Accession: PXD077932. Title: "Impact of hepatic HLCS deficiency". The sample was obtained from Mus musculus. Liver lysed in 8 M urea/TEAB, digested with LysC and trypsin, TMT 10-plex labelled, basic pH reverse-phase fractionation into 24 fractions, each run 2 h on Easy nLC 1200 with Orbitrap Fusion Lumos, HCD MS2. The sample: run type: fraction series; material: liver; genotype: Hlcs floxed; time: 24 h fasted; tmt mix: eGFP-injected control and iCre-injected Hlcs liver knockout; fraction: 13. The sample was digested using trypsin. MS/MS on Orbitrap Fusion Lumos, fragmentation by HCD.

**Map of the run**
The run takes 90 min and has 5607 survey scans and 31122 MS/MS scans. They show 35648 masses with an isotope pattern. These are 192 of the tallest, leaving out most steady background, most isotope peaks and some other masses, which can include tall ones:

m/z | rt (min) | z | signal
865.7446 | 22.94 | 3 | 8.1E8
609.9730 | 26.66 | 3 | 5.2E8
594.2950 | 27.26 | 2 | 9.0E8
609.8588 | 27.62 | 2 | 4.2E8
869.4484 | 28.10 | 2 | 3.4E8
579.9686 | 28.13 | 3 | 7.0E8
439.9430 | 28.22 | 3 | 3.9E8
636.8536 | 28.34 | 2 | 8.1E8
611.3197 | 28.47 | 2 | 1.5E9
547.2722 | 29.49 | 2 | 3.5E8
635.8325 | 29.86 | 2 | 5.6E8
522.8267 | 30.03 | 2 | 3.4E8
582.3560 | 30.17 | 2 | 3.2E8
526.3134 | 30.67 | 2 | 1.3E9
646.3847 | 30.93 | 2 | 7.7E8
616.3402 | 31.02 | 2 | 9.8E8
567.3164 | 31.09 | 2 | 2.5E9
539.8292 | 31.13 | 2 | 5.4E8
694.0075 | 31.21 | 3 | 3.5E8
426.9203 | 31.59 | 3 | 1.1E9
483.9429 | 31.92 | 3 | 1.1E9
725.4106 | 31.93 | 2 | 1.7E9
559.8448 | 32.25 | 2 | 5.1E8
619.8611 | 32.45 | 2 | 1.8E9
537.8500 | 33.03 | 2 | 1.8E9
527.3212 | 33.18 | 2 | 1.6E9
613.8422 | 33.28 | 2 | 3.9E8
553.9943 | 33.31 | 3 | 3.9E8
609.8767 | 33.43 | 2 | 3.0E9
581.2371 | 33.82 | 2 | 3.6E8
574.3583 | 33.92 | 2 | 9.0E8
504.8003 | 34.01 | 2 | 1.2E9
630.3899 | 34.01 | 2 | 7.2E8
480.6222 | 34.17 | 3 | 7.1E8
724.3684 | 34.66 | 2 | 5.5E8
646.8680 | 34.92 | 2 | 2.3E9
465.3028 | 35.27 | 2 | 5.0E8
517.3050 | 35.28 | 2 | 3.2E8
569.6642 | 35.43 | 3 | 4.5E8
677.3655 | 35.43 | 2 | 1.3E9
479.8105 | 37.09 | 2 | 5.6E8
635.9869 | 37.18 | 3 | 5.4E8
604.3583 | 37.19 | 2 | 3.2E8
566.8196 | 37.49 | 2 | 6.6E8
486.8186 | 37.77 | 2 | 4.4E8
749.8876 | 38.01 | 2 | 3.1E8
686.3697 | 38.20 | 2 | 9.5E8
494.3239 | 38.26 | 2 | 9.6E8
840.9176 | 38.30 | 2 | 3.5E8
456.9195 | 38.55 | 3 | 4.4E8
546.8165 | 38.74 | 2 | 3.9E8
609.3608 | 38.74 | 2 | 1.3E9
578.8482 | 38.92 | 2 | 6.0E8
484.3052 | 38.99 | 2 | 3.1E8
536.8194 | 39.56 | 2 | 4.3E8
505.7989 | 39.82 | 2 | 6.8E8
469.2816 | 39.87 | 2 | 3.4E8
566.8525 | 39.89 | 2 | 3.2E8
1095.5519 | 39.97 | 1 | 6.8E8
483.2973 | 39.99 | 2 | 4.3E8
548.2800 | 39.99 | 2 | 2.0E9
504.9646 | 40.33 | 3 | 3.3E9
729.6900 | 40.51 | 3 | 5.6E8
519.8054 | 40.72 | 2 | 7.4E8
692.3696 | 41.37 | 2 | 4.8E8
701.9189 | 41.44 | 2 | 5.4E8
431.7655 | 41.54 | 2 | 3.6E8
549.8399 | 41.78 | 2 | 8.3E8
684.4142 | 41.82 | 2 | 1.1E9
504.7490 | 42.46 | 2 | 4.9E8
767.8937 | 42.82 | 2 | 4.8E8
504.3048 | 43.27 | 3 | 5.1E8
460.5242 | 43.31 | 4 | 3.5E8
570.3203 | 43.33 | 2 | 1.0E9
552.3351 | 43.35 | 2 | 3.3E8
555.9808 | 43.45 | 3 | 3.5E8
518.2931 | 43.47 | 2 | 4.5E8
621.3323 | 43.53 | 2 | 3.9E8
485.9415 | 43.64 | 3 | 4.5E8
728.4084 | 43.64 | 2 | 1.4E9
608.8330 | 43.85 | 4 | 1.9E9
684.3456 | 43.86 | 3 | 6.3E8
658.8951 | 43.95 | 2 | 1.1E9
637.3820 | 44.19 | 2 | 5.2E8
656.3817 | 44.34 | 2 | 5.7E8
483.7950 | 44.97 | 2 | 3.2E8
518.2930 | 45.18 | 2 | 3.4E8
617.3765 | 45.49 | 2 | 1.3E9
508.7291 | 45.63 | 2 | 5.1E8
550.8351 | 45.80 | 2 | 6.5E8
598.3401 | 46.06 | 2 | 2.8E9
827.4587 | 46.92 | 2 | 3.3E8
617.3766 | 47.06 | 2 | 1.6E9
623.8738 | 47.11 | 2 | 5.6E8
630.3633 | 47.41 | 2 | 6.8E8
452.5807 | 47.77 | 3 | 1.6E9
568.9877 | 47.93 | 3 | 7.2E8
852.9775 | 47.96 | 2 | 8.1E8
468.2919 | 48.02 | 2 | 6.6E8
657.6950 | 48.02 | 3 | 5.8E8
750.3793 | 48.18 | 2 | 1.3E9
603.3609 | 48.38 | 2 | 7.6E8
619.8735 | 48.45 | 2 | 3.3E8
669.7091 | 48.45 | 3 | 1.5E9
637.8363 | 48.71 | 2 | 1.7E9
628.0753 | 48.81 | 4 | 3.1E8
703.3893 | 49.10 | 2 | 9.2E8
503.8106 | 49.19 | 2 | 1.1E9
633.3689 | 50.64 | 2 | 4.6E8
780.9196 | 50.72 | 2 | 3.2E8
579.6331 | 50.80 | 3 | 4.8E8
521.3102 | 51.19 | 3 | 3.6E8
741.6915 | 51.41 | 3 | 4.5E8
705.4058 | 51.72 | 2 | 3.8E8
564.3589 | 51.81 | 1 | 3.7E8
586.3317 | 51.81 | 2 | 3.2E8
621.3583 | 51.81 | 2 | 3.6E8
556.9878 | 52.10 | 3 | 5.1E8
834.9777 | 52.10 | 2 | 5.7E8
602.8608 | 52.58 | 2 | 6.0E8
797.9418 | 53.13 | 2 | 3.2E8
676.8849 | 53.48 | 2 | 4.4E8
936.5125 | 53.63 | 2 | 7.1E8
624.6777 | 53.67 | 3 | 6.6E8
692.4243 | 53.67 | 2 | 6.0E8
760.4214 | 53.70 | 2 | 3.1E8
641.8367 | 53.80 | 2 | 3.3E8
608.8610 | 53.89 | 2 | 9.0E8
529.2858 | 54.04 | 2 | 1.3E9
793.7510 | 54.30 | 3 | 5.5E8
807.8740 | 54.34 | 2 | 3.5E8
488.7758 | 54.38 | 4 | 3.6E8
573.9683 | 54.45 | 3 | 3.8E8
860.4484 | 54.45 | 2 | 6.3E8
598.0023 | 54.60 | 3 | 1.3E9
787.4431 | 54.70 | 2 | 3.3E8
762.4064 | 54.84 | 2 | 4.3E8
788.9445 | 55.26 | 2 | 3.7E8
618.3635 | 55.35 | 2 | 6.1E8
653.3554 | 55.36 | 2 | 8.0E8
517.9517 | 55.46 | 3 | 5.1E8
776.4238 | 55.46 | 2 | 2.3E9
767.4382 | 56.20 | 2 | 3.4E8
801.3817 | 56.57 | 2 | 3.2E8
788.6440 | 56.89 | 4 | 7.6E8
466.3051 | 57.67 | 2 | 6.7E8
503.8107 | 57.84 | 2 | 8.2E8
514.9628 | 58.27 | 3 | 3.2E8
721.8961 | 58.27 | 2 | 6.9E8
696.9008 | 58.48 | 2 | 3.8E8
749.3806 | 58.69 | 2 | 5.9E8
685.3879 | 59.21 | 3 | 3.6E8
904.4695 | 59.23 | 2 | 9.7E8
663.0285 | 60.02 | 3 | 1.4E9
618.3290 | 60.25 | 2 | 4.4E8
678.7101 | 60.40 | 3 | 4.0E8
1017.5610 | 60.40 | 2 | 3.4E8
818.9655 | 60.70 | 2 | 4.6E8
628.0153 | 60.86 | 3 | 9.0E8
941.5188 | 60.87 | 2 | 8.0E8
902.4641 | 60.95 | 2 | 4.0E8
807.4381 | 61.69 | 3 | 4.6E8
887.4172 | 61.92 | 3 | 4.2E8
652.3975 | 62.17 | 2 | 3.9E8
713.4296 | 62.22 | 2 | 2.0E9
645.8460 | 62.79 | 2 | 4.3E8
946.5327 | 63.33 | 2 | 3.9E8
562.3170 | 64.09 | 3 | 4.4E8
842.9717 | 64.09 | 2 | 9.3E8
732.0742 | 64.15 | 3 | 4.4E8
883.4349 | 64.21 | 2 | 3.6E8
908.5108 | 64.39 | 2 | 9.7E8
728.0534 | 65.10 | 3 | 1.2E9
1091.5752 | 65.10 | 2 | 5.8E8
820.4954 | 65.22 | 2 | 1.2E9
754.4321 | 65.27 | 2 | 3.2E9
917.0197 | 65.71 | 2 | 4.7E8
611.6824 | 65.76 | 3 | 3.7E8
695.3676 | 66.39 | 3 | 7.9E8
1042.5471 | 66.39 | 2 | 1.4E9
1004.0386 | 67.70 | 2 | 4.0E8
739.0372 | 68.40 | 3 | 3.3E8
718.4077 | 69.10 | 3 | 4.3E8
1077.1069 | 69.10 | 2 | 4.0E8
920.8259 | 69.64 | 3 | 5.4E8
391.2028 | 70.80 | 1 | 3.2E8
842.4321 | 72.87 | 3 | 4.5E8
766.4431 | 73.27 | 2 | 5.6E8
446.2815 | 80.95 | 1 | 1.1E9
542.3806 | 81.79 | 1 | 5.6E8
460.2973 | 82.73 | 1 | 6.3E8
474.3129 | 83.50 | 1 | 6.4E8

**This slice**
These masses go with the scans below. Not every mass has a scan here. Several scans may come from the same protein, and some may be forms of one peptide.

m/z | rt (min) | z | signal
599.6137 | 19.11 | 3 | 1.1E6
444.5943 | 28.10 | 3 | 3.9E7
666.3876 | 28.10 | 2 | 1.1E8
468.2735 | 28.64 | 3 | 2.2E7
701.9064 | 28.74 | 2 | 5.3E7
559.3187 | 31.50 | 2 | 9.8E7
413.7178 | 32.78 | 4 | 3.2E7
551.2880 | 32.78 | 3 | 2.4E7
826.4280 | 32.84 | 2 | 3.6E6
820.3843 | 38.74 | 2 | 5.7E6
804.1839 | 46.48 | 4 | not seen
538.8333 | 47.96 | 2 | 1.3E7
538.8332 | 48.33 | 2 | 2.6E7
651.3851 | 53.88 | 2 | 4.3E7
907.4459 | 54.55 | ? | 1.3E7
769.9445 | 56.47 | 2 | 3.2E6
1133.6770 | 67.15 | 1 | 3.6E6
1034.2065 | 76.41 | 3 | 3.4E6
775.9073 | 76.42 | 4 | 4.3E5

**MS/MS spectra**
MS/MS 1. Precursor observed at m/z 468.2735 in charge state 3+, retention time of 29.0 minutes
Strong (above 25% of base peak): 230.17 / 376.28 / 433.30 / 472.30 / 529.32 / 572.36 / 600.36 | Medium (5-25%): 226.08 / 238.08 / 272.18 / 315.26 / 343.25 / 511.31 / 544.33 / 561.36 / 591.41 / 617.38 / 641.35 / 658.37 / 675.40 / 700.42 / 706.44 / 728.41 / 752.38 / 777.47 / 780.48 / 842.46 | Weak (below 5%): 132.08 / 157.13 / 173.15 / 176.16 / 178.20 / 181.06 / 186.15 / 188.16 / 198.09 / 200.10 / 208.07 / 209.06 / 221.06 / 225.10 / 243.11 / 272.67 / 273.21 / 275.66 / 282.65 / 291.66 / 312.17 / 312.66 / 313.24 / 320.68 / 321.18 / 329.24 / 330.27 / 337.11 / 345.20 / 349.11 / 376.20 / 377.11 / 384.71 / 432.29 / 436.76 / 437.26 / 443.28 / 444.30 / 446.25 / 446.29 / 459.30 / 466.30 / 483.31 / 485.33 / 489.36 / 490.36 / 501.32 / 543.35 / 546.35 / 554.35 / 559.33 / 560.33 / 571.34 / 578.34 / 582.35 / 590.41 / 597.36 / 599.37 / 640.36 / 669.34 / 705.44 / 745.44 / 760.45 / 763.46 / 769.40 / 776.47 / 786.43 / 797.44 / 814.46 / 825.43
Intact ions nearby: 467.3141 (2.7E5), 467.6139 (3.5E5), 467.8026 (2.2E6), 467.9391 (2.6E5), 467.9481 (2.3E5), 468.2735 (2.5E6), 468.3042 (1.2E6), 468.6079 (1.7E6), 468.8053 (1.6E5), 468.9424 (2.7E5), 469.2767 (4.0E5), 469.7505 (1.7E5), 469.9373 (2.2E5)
Fragment assignments: 376.28 (y1 +K[TMT6plex]), 433.30 (y2 +G), 561.36 (y3 +Q), 675.40 (y4 +N), 343.25 (b1 +[TMT6plex]-I), 472.30 (b2 +E), 529.32 (b3 +G), 600.36 (b4 +A), 728.41 (b5 +Q), 842.46 (b6 +N), 543.35 (y3-18), 544.33 (y3-17), 272.67 (y3-17^2+), 658.37 (y4-17), 786.43 (y5-17), 511.31 (b3-18), 582.35 (b4-18), 825.43 (b6-17), 315.26 (a1), 444.30 (a2), 501.32 (a3), 572.36 (a4), 700.42 (a5), 814.46 (a6), 200.10 (int. AQ), 243.11 (int. QN), 230.17 (intact tag)
Hits:
- [TMT6plex]-IEGAQNQGK[TMT6plex] 0.99
From: Ribosome-binding protein 1 (Rrbp1, Q99PL5)

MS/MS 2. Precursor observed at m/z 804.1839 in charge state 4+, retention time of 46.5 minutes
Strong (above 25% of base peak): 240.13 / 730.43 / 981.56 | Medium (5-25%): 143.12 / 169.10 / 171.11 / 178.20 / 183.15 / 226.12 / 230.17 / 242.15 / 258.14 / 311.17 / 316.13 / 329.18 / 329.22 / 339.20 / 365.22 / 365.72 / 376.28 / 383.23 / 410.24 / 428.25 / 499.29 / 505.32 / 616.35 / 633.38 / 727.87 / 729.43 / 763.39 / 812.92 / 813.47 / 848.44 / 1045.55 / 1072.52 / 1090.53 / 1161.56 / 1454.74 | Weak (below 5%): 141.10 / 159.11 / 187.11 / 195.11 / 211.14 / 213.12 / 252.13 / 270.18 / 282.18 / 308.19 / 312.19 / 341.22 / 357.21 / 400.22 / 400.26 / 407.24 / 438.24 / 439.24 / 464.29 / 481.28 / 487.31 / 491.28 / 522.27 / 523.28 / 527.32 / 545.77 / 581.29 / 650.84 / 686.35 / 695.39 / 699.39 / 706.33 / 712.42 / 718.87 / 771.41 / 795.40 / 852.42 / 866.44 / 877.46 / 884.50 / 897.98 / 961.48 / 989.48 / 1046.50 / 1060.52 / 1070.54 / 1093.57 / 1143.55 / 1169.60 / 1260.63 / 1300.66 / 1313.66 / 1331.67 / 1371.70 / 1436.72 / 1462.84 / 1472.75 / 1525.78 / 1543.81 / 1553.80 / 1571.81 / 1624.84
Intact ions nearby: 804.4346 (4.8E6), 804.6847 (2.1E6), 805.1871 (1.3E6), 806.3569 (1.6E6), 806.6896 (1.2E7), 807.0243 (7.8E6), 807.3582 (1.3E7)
Fragment assignments: 376.28 (y1 +K[TMT6plex]), 505.32 (y2 +E), 633.38 (y3 +Q), 730.43 (y4 +P), 365.72 (y4^2+), 877.46 (y5 +M[Oxidation]), 439.24 (y5^2+), 1045.55 (y7 +PA), 523.28 (y7^2+), 187.11 (b2 +VS), 258.14 (b3 +A), 357.21 (b4 +V), 428.25 (b5 +A), 527.32 (b6 +V), 487.31 (y2-18), 616.35 (y3-17), 308.19 (y3-18^2+), 712.42 (y4-18), 813.47 (y5-64), 407.24 (y5-64^2+), 884.50 (y6-64), 981.56 (y7-64), 491.28 (y7-64^2+), 1462.84 (y12-64), 169.10 (b2-18), 240.13 (b3-18), 339.20 (b4-18), 410.24 (b5-18), 159.11 (a2), 329.22 (a4), 400.26 (a5), 143.12 (int. AV-28), 171.11 (int. AV), 183.15 (int. PI-28), 211.14 (int. PI), 226.12 (int. PQ), 242.15 (int. AVA), 270.18 (int. VAV), 282.18 (int. PIA), 312.19 (int. TPI), 316.13 (int. PAM[Oxidation]), 329.18 (int. SAVA), 341.22 (int. AVAV), 383.23 (int. TPIA), 522.27 (int. PTSVH), 230.17 (intact tag)
Hits:
- VSAVAVAPTSVHSSVGHTPIATVPAM[Oxidation]PQEK[TMT6plex] 0.90
From: Ribosome-binding protein 1 (Rrbp1, Q99PL5)

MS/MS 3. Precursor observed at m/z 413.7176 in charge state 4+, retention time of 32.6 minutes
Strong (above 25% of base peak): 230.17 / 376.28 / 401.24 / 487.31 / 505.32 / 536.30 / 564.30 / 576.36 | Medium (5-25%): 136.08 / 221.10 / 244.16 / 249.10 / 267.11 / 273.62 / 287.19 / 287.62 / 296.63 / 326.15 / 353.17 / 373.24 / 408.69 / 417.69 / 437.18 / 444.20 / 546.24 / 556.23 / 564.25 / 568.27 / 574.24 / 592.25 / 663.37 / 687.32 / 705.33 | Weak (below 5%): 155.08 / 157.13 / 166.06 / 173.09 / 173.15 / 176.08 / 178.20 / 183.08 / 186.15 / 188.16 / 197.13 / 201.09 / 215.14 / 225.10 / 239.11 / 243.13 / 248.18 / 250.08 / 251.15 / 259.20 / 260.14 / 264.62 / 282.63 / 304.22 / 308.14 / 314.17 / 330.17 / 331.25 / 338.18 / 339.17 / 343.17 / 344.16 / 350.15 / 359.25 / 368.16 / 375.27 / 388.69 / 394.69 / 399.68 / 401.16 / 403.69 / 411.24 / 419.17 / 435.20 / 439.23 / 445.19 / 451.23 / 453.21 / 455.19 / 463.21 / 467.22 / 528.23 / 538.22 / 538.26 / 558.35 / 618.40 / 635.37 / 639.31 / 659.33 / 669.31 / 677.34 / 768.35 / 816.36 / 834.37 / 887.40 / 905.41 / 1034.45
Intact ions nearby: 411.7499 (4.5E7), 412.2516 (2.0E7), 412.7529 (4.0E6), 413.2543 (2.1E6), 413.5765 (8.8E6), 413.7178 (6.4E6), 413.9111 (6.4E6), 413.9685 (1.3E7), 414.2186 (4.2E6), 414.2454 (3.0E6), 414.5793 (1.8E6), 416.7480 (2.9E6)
Fragment assignments: 376.28 (y1 +K[TMT6plex]), 505.32 (y2 +E), 618.40 (y3 +L), 267.11 (b2 +EH), 368.16 (b3 +T), 455.19 (b4 +S), 592.25 (b5 +H), 296.63 (b5^2+), 705.33 (b6 +L), 353.17 (b6^2+), 834.37 (b7 +E), 417.69 (b7^2+), 905.41 (b8 +A), 453.21 (b8^2+), 1034.45 (b9 +E), 359.25 (y1-17), 487.31 (y2-18), 244.16 (y2-18^2+), 401.24 (y5-17^2+), 249.10 (b2-18), 350.15 (b3-18), 437.18 (b4-18), 574.24 (b5-18), 287.62 (b5-18^2+), 687.32 (b6-18), 344.16 (b6-18^2+), 816.36 (b7-18), 408.69 (b7-18^2+), 887.40 (b8-18), 444.20 (b8-18^2+), 239.11 (a2), 564.25 (a5), 677.34 (a6), 173.09 (int. EA-28), 183.08 (int. EA-18), 201.09 (int. EA), 215.14 (int. LE-28), 225.10 (int. SH), 243.13 (int. LE), 251.15 (int. HL), 308.14 (int. HTS-18), 314.17 (int. LEA), 326.15 (int. HTS), 338.18 (int. SHL), 439.23 (int. TSHL), 451.23 (int. HLEA), 463.21 (int. HTSH), 467.22 (int. SHLE), 230.17 (intact tag)
Hits:
- EHTSHLEAELEK[TMT6plex] 0.99
From: Ribosome-binding protein 1 (Rrbp1, Q99PL5)

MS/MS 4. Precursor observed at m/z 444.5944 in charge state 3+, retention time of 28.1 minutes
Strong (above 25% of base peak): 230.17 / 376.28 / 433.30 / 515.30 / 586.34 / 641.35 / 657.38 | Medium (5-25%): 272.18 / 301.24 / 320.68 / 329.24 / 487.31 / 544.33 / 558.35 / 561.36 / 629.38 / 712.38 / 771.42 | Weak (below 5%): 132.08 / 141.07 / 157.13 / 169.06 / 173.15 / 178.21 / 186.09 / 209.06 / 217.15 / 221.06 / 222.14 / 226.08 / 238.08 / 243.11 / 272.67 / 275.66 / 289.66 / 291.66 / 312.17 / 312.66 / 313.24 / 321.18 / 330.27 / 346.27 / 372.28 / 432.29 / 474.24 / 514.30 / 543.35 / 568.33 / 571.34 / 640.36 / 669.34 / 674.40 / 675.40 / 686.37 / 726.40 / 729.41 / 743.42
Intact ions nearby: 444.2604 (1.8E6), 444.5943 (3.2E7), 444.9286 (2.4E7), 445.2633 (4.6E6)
Fragment assignments: 376.28 (y1 +K[TMT6plex]), 433.30 (y2 +G), 217.15 (y2^2+), 561.36 (y3 +Q), 675.40 (y4 +N), 329.24 (b1 +[TMT6plex]-V), 515.30 (b3 +DA), 586.34 (b4 +A), 657.38 (b5 +A), 771.42 (b6 +N), 543.35 (y3-18), 544.33 (y3-17), 272.67 (y3-17^2+), 729.41 (y5-17), 568.33 (b4-18), 301.24 (a1), 487.31 (a3), 558.35 (a4), 629.38 (a5), 743.42 (a6), 186.09 (int. AN), 243.11 (int. NQ), 230.17 (intact tag)
Hits:
- [TMT6plex]-VDAAANQGK[TMT6plex] 0.99
From: Ribosome-binding protein 1 (Rrbp1, Q99PL5)

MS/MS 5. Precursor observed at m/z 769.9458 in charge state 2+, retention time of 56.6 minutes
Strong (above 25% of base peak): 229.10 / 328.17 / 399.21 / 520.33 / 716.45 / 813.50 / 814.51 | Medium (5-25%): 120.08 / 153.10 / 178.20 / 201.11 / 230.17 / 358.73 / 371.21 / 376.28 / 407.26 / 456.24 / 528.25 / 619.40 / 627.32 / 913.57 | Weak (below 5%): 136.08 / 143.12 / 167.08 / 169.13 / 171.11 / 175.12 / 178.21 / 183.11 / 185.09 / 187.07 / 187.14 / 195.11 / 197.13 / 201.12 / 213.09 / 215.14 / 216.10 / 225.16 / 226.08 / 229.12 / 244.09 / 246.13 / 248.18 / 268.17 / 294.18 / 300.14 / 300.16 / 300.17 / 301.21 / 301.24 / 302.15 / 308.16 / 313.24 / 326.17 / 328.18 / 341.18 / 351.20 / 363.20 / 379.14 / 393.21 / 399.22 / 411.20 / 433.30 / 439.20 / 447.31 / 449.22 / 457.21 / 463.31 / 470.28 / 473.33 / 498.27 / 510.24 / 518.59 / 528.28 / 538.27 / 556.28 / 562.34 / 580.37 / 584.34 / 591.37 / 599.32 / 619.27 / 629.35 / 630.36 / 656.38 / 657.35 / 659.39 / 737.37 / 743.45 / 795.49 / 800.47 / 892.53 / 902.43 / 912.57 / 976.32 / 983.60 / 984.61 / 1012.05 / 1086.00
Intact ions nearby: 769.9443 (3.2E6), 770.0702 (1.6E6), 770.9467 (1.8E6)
Fragment assignments: 376.28 (y1 +K[TMT6plex]), 463.31 (y2 +S), 520.33 (y3 +G), 619.40 (y4 +V), 716.45 (y5 +P), 813.50 (y6 +P), 407.26 (y6^2+), 912.57 (y7 +V), 983.60 (y8 +A), 229.12 (b2 +EV), 326.17 (b3 +P), 457.21 (b4 +M), 556.28 (b5 +V), 627.32 (b6 +A), 795.49 (y6-18), 308.16 (b3-18), 439.20 (b4-18), 538.27 (b5-18), 201.12 (a2), 599.32 (a6), 268.17 (int. AVP), 294.18 (int. VPP), 302.15 (int. MVA), 328.17 (int. VPM), 341.18 (int. PVGS), 351.20 (int. PPVG), 399.21 (int. PMVA), 498.27 (int. PMVAV), 230.17 (intact tag), 814.51 (y6 13C)
Hits:
- EVPMVAVPPVGSK[TMT6plex] 0.99
From: Ribosome-binding protein 1 (Rrbp1, Q99PL5)

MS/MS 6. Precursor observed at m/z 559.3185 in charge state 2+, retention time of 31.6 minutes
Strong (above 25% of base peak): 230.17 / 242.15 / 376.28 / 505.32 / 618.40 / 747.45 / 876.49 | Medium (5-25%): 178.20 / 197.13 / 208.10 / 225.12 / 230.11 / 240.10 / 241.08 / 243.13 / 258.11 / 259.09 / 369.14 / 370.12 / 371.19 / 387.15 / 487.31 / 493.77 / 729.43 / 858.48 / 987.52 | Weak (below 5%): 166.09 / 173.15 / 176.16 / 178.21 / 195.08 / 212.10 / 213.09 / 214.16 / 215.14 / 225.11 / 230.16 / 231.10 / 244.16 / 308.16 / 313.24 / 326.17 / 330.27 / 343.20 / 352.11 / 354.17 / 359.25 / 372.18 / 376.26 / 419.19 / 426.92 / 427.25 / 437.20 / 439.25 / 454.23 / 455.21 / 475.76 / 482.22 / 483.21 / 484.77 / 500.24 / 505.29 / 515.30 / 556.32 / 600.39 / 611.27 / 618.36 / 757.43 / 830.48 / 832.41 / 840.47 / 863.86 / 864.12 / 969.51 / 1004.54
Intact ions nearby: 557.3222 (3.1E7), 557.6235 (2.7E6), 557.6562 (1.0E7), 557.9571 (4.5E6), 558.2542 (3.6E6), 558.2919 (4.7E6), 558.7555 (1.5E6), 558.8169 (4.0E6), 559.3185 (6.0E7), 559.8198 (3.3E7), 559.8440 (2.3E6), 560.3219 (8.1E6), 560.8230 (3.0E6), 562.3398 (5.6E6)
Fragment assignments: 376.28 (y1 +K[TMT6plex]), 505.32 (y2 +E), 618.40 (y3 +L), 747.45 (y4 +E), 876.49 (y5 +E), 1004.54 (y6 +Q), 242.15 (b2 +IQ), 371.19 (b3 +E), 500.24 (b4 +E), 359.25 (y1-17), 487.31 (y2-18), 600.39 (y3-18), 729.43 (y4-18), 858.48 (y5-18), 987.52 (y6-17), 493.77 (y6-18^2+), 225.12 (b2-17), 354.17 (b3-17), 482.22 (b4-18), 483.21 (b4-17), 214.16 (a2), 343.20 (a3), 215.14 (int. EL-28), 230.11 (int. QE-28), 231.10 (int. EE-28), 240.10 (int. QE-18), 241.08 (int. EE-18), 243.13 (int. EL), 258.11 (int. QE), 259.09 (int. EE), 369.14 (int. QEE-18), 372.18 (int. EEL), 387.15 (int. QEE), 230.17 (intact tag)
Hits:
- IQEELEK[TMT6plex] 0.98
From: Ribosome-binding protein 1 (Rrbp1, Q99PL5) (or a close relative)

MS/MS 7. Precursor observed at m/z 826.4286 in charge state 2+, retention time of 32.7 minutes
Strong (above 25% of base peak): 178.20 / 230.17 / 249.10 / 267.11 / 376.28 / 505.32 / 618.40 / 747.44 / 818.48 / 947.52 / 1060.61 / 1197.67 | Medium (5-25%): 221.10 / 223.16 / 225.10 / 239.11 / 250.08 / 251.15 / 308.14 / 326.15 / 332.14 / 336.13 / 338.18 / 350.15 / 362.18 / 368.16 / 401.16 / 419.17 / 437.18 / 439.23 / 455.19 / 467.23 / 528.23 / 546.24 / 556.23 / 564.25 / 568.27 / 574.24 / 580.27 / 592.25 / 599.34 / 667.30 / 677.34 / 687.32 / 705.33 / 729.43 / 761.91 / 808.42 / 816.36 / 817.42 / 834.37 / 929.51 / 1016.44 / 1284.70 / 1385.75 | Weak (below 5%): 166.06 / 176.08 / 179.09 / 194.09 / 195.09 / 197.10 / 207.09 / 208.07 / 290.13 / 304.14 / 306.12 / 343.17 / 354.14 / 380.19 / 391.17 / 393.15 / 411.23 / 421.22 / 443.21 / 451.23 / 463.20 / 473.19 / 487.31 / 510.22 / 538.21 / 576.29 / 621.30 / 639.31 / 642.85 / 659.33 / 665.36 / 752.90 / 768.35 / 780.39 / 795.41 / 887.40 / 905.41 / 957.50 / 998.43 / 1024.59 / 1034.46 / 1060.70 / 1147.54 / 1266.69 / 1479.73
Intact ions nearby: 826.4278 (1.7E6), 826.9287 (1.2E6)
The same neutral mass as scan 3, at another charge and at about the same time. The peaks in common include scan 3's b5, b6, b7, b8, b9, y1, y2 and y3.
Fragment assignments: 376.28 (y1 +K[TMT6plex]), 505.32 (y2 +E), 618.40 (y3 +L), 747.44 (y4 +E), 818.48 (y5 +A), 947.52 (y6 +E), 1060.61 (y7 +L), 1197.67 (y8 +H), 599.34 (y8^2+), 1284.70 (y9 +S), 642.85 (y9^2+), 1385.75 (y10 +T), 761.91 (y11^2+ +H), 267.11 (b2 +EH), 368.16 (b3 +T), 455.19 (b4 +S), 592.25 (b5 +H), 705.33 (b6 +L), 834.37 (b7 +E), 905.41 (b8 +A), 1034.46 (b9 +E), 1147.54 (b10 +L), 487.31 (y2-18), 729.43 (y4-18), 929.51 (y6-18), 1266.69 (y9-18), 752.90 (y11-18^2+), 249.10 (b2-18), 350.15 (b3-18), 437.18 (b4-18), 574.24 (b5-18), 687.32 (b6-18), 816.36 (b7-18), 887.40 (b8-18), 1016.44 (b9-18), 239.11 (a2), 564.25 (a5), 677.34 (a6), 817.42 (precursor-18^2+), 197.10 (int. SH-28), 207.09 (int. SH-18), 223.16 (int. HL-28), 225.10 (int. SH), 251.15 (int. HL), 308.14 (int. HTS-18), 326.15 (int. HTS), 338.18 (int. SHL), 362.18 (int. HLE-18), 380.19 (int. HLE), 439.23 (int. TSHL), 443.21 (int. LEAE), 451.23 (int. HLEA), 463.20 (int. HTSH), 467.23 (int. SHLE), 230.17 (intact tag)
Hits:
- EHTSHLEAELEK[TMT6plex] 0.99
From: Ribosome-binding protein 1 (Rrbp1, Q99PL5)

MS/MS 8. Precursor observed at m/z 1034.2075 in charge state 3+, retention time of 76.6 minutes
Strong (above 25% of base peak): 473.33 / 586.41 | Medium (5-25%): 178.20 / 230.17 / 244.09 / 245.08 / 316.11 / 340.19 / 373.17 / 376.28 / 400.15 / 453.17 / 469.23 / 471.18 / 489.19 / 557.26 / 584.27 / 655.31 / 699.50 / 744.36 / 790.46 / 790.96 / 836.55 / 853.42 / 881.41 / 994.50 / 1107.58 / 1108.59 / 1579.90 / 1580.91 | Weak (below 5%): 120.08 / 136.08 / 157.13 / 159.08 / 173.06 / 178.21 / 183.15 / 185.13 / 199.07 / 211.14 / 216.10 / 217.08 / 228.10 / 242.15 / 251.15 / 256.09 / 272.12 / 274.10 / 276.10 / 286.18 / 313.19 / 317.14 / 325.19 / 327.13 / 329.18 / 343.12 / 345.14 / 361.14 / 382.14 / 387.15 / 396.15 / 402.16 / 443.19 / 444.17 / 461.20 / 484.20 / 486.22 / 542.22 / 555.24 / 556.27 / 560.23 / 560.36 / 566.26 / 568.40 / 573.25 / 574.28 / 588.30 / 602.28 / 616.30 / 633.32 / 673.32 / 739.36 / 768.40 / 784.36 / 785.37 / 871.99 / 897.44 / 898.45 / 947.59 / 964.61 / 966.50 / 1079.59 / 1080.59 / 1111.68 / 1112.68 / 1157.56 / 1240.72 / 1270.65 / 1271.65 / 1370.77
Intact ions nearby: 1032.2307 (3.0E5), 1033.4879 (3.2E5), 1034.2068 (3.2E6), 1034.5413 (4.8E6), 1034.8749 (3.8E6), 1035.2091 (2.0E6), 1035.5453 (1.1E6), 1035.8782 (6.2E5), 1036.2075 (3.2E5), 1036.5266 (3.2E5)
Fragment assignments: 376.28 (y1 +K[TMT6plex]), 473.33 (y2 +P), 586.41 (y3 +L), 699.50 (y4 +L), 836.55 (y5 +H), 964.61 (y6 +Q), 1111.68 (y7 +F), 1240.72 (y8 +E), 1579.90 (y11 +PLE), 790.46 (y11^2+), 871.99 (y12^2+ +Y), 1107.58 (y17^2+), 361.14 (b4), 489.19 (b6 +GA), 602.28 (b7 +I), 673.32 (b8 +A), 568.40 (y3-18), 947.59 (y6-17), 228.10 (b3-18), 343.12 (b4-18), 400.15 (b5-18), 471.18 (b6-18), 584.27 (b7-18), 655.31 (b8-18), 461.20 (a6), 574.28 (a7), 157.13 (int. AI-28), 159.08 (int. GT), 173.06 (int. DG), 183.15 (int. PL-28), 185.13 (int. AI), 199.07 (int. TD-18), 211.14 (int. PL), 217.08 (int. TD), 242.15 (int. GAI), 244.09 (int. DGA), 245.08 (int. DE), 251.15 (int. HL), 256.09 (int. GTD-18), 272.12 (int. GVD), 274.10 (int. GTD), 286.18 (int. ALT), 313.19 (int. GAIA), 316.11 (int. DEA), 340.19 (int. PLE), 345.14 (int. TDGA), 373.17 (int. TGVD), 469.23 (int. PLEE), 616.30 (int. PLEEF), 744.36 (int. PLEEFQ), 120.08 (imm F), 136.08 (imm Y), 230.17 (intact tag), 1112.68 (y7 13C), 1580.91 (y11 13C)
Hits:
- SGTDGAIALTGVDEAYPLEEFQHLLPK[TMT6plex] 0.99
From: Xaa-Pro aminopeptidase 3 (Xpnpep3, B7ZMP1)

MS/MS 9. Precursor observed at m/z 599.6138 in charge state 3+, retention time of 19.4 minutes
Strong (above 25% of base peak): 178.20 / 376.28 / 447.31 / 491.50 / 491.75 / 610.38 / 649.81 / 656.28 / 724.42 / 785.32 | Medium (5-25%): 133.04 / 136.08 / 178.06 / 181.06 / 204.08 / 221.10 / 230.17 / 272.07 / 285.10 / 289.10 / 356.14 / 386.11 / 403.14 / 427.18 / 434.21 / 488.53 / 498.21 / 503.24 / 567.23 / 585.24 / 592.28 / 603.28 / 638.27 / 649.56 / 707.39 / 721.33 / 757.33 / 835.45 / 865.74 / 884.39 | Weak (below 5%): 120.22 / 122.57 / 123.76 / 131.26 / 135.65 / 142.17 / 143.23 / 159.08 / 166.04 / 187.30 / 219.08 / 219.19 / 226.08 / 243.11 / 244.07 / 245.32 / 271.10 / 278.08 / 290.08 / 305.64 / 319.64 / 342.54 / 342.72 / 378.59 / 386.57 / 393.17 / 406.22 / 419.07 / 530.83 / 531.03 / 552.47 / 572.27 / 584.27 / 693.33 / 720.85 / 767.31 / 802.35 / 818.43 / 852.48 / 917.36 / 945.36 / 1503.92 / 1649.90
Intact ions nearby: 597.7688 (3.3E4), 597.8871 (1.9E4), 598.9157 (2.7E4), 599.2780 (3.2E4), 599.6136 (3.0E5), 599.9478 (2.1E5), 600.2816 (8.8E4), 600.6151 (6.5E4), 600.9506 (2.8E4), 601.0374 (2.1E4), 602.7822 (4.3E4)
Fragment assignments: 376.28 (y1 +K[TMT6plex]), 447.31 (y2 +A), 610.38 (y3 +Y), 724.42 (y4 +N), 852.48 (y5 +Q), 285.10 (b2 +HM[Oxidation]), 356.14 (b3 +A), 427.18 (b4 +A), 498.21 (b5 +A), 585.24 (b6 +S), 656.28 (b7 +A), 785.32 (b8 +E), 393.17 (b8^2+), 945.36 (b9 +C[Carbamidomethyl]), 707.39 (y4-17), 835.45 (y5-17), 221.10 (b2-64), 434.21 (b5-64), 567.23 (b6-18), 592.28 (b7-64), 638.27 (b7-18), 319.64 (b7-18^2+), 721.33 (b8-64), 767.31 (b8-18), 757.33 (a8), 917.36 (a9), 159.08 (int. AS), 219.08 (int. M[Oxidation]A), 243.11 (int. QN), 272.07 (int. EC[Carbamidomethyl]-18), 289.10 (int. C[Carbamidomethyl]Q), 290.08 (int. EC[Carbamidomethyl]), 403.14 (int. C[Carbamidomethyl]QN), 133.04 (imm C(cam)), 136.08 (imm Y), 230.17 (intact tag)
Hits:
- HM[Oxidation]AAASAEC[Carbamidomethyl]QNYAK[TMT6plex] 0.95
From: Ribosome-binding protein 1 (Rrbp1, Q99PL5)

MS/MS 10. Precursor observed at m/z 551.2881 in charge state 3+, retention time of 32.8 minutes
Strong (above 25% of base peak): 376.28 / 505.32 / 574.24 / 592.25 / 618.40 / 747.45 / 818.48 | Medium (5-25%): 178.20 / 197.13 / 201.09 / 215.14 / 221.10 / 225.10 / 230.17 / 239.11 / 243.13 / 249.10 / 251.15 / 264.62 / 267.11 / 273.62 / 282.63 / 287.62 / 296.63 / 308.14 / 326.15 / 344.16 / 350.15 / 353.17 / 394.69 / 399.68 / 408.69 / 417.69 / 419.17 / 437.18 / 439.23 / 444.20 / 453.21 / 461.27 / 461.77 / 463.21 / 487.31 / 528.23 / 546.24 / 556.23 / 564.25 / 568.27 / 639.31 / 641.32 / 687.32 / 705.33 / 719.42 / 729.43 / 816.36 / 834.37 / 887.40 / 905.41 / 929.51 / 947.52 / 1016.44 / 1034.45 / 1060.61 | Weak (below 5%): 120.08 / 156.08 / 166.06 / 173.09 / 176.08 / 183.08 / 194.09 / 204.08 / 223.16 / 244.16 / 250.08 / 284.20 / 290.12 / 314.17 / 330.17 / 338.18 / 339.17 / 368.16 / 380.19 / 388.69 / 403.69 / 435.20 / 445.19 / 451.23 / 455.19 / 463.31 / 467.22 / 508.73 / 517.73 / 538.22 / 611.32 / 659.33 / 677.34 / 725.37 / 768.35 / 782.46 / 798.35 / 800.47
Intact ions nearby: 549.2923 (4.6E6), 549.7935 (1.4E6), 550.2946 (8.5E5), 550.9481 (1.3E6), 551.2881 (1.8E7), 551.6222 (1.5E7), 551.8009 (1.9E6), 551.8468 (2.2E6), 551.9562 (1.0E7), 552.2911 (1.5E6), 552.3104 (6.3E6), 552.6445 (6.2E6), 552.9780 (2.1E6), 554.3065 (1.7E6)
The same neutral mass as scan 7, in a different charge state and at about the same time. Shared peaks include scan 7's b9, y1, y2, y3, y4, y5, y6 and y7.
Fragment assignments: 376.28 (y1 +K[TMT6plex]), 505.32 (y2 +E), 618.40 (y3 +L), 747.45 (y4 +E), 818.48 (y5 +A), 947.52 (y6 +E), 1060.61 (y7 +L), 267.11 (b2 +EH), 368.16 (b3 +T), 455.19 (b4 +S), 592.25 (b5 +H), 296.63 (b5^2+), 705.33 (b6 +L), 353.17 (b6^2+), 834.37 (b7 +E), 417.69 (b7^2+), 905.41 (b8 +A), 453.21 (b8^2+), 1034.45 (b9 +E), 517.73 (b9^2+), 487.31 (y2-18), 244.16 (y2-18^2+), 729.43 (y4-18), 800.47 (y5-18), 929.51 (y6-18), 249.10 (b2-18), 350.15 (b3-18), 437.18 (b4-18), 574.24 (b5-18), 287.62 (b5-18^2+), 687.32 (b6-18), 344.16 (b6-18^2+), 816.36 (b7-18), 408.69 (b7-18^2+), 887.40 (b8-18), 444.20 (b8-18^2+), 1016.44 (b9-18), 508.73 (b9-18^2+), 239.11 (a2), 564.25 (a5), 677.34 (a6), 173.09 (int. EA-28), 183.08 (int. EA-18), 201.09 (int. EA), 215.14 (int. LE-28), 223.16 (int. HL-28), 225.10 (int. SH), 243.13 (int. LE), 251.15 (int. HL), 308.14 (int. HTS-18), 314.17 (int. LEA), 326.15 (int. HTS), 338.18 (int. SHL), 380.19 (int. HLE), 439.23 (int. TSHL), 451.23 (int. HLEA), 463.21 (int. HTSH), 467.22 (int. SHLE), 230.17 (intact tag)
Hits:
- EHTSHLEAELEK[TMT6plex] 0.99
From: Ribosome-binding protein 1 (Rrbp1, Q99PL5)

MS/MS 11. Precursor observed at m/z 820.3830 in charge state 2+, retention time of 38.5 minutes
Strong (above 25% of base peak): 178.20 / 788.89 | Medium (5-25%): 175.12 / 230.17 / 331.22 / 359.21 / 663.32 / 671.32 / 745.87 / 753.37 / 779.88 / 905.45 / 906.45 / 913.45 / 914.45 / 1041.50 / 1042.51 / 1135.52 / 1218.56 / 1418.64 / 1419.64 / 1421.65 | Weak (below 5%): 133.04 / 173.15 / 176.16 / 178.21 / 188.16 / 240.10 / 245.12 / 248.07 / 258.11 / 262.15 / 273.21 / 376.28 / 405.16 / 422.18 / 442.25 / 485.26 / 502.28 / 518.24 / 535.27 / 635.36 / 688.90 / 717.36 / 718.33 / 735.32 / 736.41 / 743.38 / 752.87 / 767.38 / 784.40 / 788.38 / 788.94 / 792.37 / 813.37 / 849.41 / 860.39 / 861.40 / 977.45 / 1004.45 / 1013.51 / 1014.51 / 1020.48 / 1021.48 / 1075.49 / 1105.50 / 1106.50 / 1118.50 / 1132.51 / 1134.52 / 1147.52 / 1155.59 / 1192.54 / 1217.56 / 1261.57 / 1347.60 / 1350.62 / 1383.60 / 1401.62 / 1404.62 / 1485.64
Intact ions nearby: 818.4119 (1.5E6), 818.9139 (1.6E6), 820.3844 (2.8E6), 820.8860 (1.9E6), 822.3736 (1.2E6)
Fragment assignments: 175.12 (y1 +R), 262.15 (y2 +S), 422.18 (y3 +C[Carbamidomethyl]), 535.27 (y4 +I), 663.32 (y5 +Q), 792.37 (y6 +E), 905.45 (y7 +I), 1020.48 (y8 +D), 1134.52 (y9 +N), 359.21 (b1 +[TMT6plex]-E), 735.32 (b4 +M[Oxidation]ND), 977.45 (b6 +IE), 1105.50 (b7 +Q), 245.12 (y2-17), 405.16 (y3-17), 518.24 (y4-17), 1217.56 (y10-64), 442.25 (b2-64), 671.32 (b4-64), 784.40 (b5-64), 913.45 (b6-64), 1041.50 (b7-64), 331.22 (a1), 788.38 (precursor-64^2+), 133.04 (imm C(cam)), 230.17 (intact tag), 906.45 (y7 13C), 1106.50 (b7 13C)
Hits:
- [TMT6plex]-EM[Oxidation]NDIEQIC[Carbamidomethyl]SR 0.99
From: Xaa-Pro aminopeptidase 3 (Xpnpep3, B7ZMP1)

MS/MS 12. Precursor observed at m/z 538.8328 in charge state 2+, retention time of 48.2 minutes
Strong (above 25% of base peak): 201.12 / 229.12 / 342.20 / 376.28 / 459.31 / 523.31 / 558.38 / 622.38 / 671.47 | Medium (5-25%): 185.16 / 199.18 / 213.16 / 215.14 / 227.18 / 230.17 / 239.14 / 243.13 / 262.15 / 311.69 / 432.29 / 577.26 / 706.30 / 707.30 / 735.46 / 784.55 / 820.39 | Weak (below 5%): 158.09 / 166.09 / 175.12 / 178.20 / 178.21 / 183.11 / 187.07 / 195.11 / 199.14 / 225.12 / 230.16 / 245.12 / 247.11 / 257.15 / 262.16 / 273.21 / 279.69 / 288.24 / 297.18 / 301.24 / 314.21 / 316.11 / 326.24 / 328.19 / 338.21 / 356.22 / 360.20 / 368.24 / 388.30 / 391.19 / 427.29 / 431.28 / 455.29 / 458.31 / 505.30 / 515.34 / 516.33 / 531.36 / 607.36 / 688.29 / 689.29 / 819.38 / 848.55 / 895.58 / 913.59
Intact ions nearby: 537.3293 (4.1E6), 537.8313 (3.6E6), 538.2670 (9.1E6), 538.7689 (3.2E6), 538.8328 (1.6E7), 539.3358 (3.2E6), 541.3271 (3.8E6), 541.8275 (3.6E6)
Fragment assignments: 376.28 (y1 +K[TMT6plex]), 523.31 (y2 +M[Oxidation]), 622.38 (y3 +V), 735.46 (y4 +L), 368.24 (y4^2+), 848.55 (y5 +L), 229.12 (b2 +VE), 342.20 (b3 +L), 455.29 (b4 +L), 459.31 (y2-64), 505.30 (y2-18), 558.38 (y3-64), 671.47 (y4-64), 784.55 (y5-64), 913.59 (y6-64), 201.12 (a2), 314.21 (a3), 427.29 (a4), 185.16 (int. LV-28), 199.18 (int. LL-28), 213.16 (int. LV), 215.14 (int. EL-28), 225.12 (int. EL-18), 227.18 (int. LL), 243.13 (int. EL), 247.11 (int. VM[Oxidation]), 326.24 (int. LLV), 338.21 (int. ELL-18), 356.22 (int. ELL), 360.20 (int. LVM[Oxidation]), 230.17 (intact tag)
Hits:
- VELLVM[Oxidation]K[TMT6plex] 0.99
From: 26S proteasome non-ATPase regulatory subunit 13 (Psmd13, Q9WVJ2)

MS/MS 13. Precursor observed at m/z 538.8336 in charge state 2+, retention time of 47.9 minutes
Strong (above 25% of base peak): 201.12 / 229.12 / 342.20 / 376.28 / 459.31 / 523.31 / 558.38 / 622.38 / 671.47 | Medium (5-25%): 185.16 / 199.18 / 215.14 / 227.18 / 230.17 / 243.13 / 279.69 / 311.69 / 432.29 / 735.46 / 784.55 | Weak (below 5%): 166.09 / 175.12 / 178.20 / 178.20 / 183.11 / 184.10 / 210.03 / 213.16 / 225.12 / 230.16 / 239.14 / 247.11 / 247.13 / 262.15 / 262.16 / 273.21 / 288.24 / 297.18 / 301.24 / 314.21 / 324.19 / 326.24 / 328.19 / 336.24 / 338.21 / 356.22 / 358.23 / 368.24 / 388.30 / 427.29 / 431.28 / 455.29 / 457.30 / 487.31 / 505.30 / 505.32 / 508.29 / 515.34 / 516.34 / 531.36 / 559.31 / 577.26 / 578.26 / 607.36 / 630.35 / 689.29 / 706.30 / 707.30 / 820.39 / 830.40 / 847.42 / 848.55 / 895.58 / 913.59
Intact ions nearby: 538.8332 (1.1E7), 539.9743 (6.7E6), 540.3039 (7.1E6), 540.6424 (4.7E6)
The same precursor as scan 12 and at about the same time. The peaks in common include that scan's b3, b4, y1, y2, y3, y4, y4^2+ and y5.
Fragment assignments: 376.28 (y1 +K[TMT6plex]), 523.31 (y2 +M[Oxidation]), 622.38 (y3 +V), 735.46 (y4 +L), 368.24 (y4^2+), 848.55 (y5 +L), 229.12 (b2 +VE), 342.20 (b3 +L), 455.29 (b4 +L), 459.31 (y2-64), 505.30 (y2-18), 558.38 (y3-64), 671.47 (y4-64), 336.24 (y4-64^2+), 784.55 (y5-64), 913.59 (y6-64), 324.19 (b3-18), 201.12 (a2), 314.21 (a3), 427.29 (a4), 185.16 (int. LV-28), 199.18 (int. LL-28), 213.16 (int. LV), 215.14 (int. EL-28), 225.12 (int. EL-18), 227.18 (int. LL), 243.13 (int. EL), 247.11 (int. VM[Oxidation]), 326.24 (int. LLV), 338.21 (int. ELL-18), 356.22 (int. ELL), 230.17 (intact tag)
Hits:
- VELLVM[Oxidation]K[TMT6plex] 0.99
From: 26S proteasome non-ATPase regulatory subunit 13 (Psmd13, Q9WVJ2)

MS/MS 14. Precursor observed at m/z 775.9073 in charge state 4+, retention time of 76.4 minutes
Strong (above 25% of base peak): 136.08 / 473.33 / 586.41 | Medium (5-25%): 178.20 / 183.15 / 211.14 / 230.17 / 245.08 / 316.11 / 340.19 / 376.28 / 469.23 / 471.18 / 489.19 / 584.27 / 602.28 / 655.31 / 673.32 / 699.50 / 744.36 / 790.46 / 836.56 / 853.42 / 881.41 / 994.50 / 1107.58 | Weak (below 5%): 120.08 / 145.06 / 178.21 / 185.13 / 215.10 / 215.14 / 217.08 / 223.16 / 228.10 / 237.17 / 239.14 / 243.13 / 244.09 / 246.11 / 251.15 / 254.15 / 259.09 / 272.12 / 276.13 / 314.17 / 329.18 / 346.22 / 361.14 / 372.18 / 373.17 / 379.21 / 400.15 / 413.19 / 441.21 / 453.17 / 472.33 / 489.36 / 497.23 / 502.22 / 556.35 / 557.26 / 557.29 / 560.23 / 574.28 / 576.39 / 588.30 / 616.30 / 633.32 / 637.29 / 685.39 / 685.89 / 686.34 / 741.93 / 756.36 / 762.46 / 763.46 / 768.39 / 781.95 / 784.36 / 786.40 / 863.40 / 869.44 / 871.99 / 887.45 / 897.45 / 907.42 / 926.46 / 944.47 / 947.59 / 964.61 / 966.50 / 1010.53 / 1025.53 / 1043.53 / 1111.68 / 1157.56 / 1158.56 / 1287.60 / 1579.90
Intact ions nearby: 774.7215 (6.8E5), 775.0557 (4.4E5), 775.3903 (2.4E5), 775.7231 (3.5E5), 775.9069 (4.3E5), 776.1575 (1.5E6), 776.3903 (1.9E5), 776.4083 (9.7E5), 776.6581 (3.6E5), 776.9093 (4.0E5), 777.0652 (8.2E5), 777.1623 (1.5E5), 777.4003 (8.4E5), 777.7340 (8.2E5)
Same neutral mass as scan 8, at another charge and at about the same time. Recurring here: scan 8's y4, y5, y6, y7, y11, y11^2+, y12^2+ and y17^2+.
Fragment assignments: 376.28 (y1 +K[TMT6plex]), 473.33 (y2 +P), 237.17 (y2^2+), 586.41 (y3 +L), 699.50 (y4 +L), 836.56 (y5 +H), 964.61 (y6 +Q), 1111.68 (y7 +F), 556.35 (y7^2+), 685.39 (y9^2+ +EE), 741.93 (y10^2+ +L), 1579.90 (y11 +P), 790.46 (y11^2+), 871.99 (y12^2+ +Y), 1107.58 (y17^2+), 145.06 (b2 +SG), 246.11 (b3 +T), 361.14 (b4 +D), 489.19 (b6 +GA), 602.28 (b7 +I), 673.32 (b8 +A), 786.40 (b9 +L), 887.45 (b10 +T), 944.47 (b11 +G), 1043.53 (b12 +V), 1158.56 (b13 +D), 1287.60 (b14 +E), 947.59 (y6-17), 781.95 (y11-17^2+), 228.10 (b3-18), 400.15 (b5-18), 471.18 (b6-18), 584.27 (b7-18), 655.31 (b8-18), 768.39 (b9-18), 869.44 (b10-18), 926.46 (b11-18), 1025.53 (b12-18), 574.28 (a7), 183.15 (int. PL-28), 185.13 (int. AI), 211.14 (int. PL), 215.10 (int. VD), 215.14 (int. LT), 217.08 (int. TD), 223.16 (int. HL-28), 243.13 (int. LE), 244.09 (int. DGA), 245.08 (int. DE), 251.15 (int. HL), 259.09 (int. EE), 272.12 (int. GVD), 276.13 (int. FQ), 316.11 (int. DEA), 340.19 (int. PLE), 372.18 (int. LEE), 373.17 (int. TGVD), 379.21 (int. QHL), 413.19 (int. FQH), 469.23 (int. PLEE), 616.30 (int. PLEEF), 744.36 (int. PLEEFQ), 120.08 (imm F), 136.08 (imm Y), 230.17 (intact tag), 685.89 (y9^2+ 13C)
Hits:
- SGTDGAIALTGVDEAYPLEEFQHLLPK[TMT6plex] 0.99
From: Xaa-Pro aminopeptidase 3 (Xpnpep3, B7ZMP1)

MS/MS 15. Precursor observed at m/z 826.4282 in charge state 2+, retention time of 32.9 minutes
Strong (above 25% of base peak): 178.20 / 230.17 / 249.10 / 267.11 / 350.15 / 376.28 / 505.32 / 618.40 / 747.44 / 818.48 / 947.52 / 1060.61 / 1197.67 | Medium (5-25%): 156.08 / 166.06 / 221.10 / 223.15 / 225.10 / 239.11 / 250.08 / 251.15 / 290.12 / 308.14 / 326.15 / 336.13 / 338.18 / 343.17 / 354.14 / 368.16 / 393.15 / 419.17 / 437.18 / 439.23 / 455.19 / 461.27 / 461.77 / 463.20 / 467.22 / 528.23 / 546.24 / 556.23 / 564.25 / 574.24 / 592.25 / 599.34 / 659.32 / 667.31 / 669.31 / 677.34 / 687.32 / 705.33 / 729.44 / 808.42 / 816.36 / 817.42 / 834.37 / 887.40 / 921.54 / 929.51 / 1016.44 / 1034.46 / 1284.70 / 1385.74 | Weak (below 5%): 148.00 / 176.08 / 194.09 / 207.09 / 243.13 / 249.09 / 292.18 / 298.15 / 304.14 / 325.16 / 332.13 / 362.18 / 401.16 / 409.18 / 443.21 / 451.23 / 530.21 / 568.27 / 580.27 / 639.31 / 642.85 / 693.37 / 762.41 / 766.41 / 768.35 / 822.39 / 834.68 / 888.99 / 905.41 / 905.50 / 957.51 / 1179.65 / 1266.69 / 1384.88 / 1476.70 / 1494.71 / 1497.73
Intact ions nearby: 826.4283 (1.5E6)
Same neutral mass as scan 3, at another charge and at about the same time. Recurring here: scan 3's b5, b6, b7, b8, b9, y1, y2 and y3.
Fragment assignments: 376.28 (y1 +K[TMT6plex]), 505.32 (y2 +E), 618.40 (y3 +L), 747.44 (y4 +E), 818.48 (y5 +A), 947.52 (y6 +E), 1060.61 (y7 +L), 1197.67 (y8 +H), 599.34 (y8^2+), 1284.70 (y9 +S), 642.85 (y9^2+), 1385.74 (y10 +T), 693.37 (y10^2+), 267.11 (b2 +EH), 368.16 (b3 +T), 455.19 (b4 +S), 592.25 (b5 +H), 705.33 (b6 +L), 834.37 (b7 +E), 905.41 (b8 +A), 1034.46 (b9 +E), 729.44 (y4-18), 929.51 (y6-18), 1179.65 (y8-18), 1266.69 (y9-18), 249.10 (b2-18), 350.15 (b3-18), 437.18 (b4-18), 574.24 (b5-18), 687.32 (b6-18), 816.36 (b7-18), 887.40 (b8-18), 1016.44 (b9-18), 239.11 (a2), 564.25 (a5), 677.34 (a6), 817.42 (precursor-18^2+), 207.09 (int. SH-18), 223.15 (int. HL-28), 225.10 (int. SH), 243.13 (int. LE), 251.15 (int. HL), 308.14 (int. HTS-18), 326.15 (int. HTS), 338.18 (int. SHL), 439.23 (int. TSHL), 443.21 (int. LEAE), 451.23 (int. HLEA), 463.20 (int. HTSH), 467.22 (int. SHLE), 230.17 (intact tag)
Hits:
- EHTSHLEAELEK[TMT6plex] 0.99
From: Ribosome-binding protein 1 (Rrbp1, Q99PL5)

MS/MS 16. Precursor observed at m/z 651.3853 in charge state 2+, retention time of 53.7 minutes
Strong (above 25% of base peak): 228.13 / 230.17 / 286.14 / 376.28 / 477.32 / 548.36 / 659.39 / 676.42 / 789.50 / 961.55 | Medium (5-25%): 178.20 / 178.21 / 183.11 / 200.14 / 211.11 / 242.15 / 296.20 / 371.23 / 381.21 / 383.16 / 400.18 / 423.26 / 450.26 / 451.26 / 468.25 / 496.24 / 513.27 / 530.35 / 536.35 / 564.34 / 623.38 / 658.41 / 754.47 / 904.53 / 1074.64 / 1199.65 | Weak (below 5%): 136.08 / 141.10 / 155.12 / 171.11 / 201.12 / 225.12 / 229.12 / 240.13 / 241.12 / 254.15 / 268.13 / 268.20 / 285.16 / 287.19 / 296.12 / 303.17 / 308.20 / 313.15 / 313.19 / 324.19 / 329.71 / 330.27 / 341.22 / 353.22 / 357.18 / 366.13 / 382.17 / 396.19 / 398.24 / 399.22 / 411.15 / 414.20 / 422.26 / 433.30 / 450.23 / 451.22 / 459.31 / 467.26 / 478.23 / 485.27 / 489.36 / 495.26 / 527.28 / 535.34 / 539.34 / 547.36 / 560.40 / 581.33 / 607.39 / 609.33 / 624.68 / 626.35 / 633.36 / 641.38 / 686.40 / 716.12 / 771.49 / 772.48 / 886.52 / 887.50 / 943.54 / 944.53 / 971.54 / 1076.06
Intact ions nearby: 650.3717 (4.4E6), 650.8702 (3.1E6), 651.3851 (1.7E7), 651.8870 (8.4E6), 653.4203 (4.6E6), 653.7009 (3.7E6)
Fragment assignments: 376.28 (y1 +K[TMT6plex]), 477.32 (y2 +T), 548.36 (y3 +A), 676.42 (y4 +Q), 789.50 (y5 +L), 904.53 (y6 +D), 961.55 (y7 +G), 1074.64 (y8 +I), 228.13 (b2 +LN), 341.22 (b3 +I), 398.24 (b4 +G), 513.27 (b5 +D), 626.35 (b6 +L), 459.31 (y2-18), 530.35 (y3-18), 658.41 (y4-18), 659.39 (y4-17), 771.49 (y5-18), 772.48 (y5-17), 886.52 (y6-18), 887.50 (y6-17), 943.54 (y7-18), 944.53 (y7-17), 211.11 (b2-17), 324.19 (b3-17), 381.21 (b4-17), 495.26 (b5-18), 496.24 (b5-17), 609.33 (b6-17), 200.14 (a2), 485.27 (a5), 171.11 (int. IG), 201.12 (int. DL-28), 229.12 (int. DL), 242.15 (int. LQ), 285.16 (int. NIG), 286.14 (int. IGD), 313.19 (int. LQA), 357.18 (int. DLQ), 399.22 (int. IGDL), 400.18 (int. NIGD), 414.20 (int. GDLQ), 230.17 (intact tag)
Hits:
- LNIGDLQATK[TMT6plex] 0.99
From: 26S proteasome non-ATPase regulatory subunit 13 (Psmd13, Q9WVJ2)

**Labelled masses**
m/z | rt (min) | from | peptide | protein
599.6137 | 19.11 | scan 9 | HM[Oxidation]AAASAEC[Carbamidomethyl]QNYAK[TMT6plex] | Rrbp1
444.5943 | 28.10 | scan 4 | [TMT6plex]-VDAAANQGK[TMT6plex] | Rrbp1
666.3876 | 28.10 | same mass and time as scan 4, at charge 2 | [TMT6plex]-VDAAANQGK[TMT6plex] | Rrbp1
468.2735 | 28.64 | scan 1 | [TMT6plex]-IEGAQNQGK[TMT6plex] | Rrbp1
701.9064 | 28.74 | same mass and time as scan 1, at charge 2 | [TMT6plex]-IEGAQNQGK[TMT6plex] | Rrbp1
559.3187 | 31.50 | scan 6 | IQEELEK[TMT6plex] | Rrbp1 (or a close relative)
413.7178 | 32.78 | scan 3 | EHTSHLEAELEK[TMT6plex] | Rrbp1
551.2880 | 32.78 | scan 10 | EHTSHLEAELEK[TMT6plex] | Rrbp1
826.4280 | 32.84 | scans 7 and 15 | EHTSHLEAELEK[TMT6plex] | Rrbp1
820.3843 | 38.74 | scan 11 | [TMT6plex]-EM[Oxidation]NDIEQIC[Carbamidomethyl]SR | Xpnpep3
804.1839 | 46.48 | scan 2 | VSAVAVAPTSVHSSVGHTPIATVPAM[Oxidation]PQEK[TMT6plex] | Rrbp1
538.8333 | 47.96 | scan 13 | VELLVM[Oxidation]K[TMT6plex] | Psmd13
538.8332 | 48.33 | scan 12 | VELLVM[Oxidation]K[TMT6plex] | Psmd13
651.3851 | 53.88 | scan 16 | LNIGDLQATK[TMT6plex] | Psmd13
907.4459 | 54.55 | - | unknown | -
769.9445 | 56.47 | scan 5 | EVPMVAVPPVGSK[TMT6plex] | Rrbp1
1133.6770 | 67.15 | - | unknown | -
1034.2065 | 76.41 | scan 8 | SGTDGAIALTGVDEAYPLEEFQHLLPK[TMT6plex] | Xpnpep3
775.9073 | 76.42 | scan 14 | SGTDGAIALTGVDEAYPLEEFQHLLPK[TMT6plex] | Xpnpep3

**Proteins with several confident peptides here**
- Scans 1, 2, 3, 4, 5, 6, 7, 9, 10 and 15: 7 peptides of Ribosome-binding protein 1 (Rrbp1, Q99PL5). These scans cover residues 102-131, 176-188, 432-440, 793-801, 1395-1420 and 1520-1526 of its 1605 residues. 1 of the peptides could also come from a close relative.
- Scans 8, 11 and 14: 2 peptides of Xaa-Pro aminopeptidase 3 (Xpnpep3, B7ZMP1). These scans cover residues 168-194 and 494-504 of its 506 residues.
- Scans 12, 13 and 16: 2 peptides of 26S proteasome non-ATPase regulatory subunit 13 (Psmd13, Q9WVJ2). These scans cover residues 123-132 and 307-313 of its 376 residues.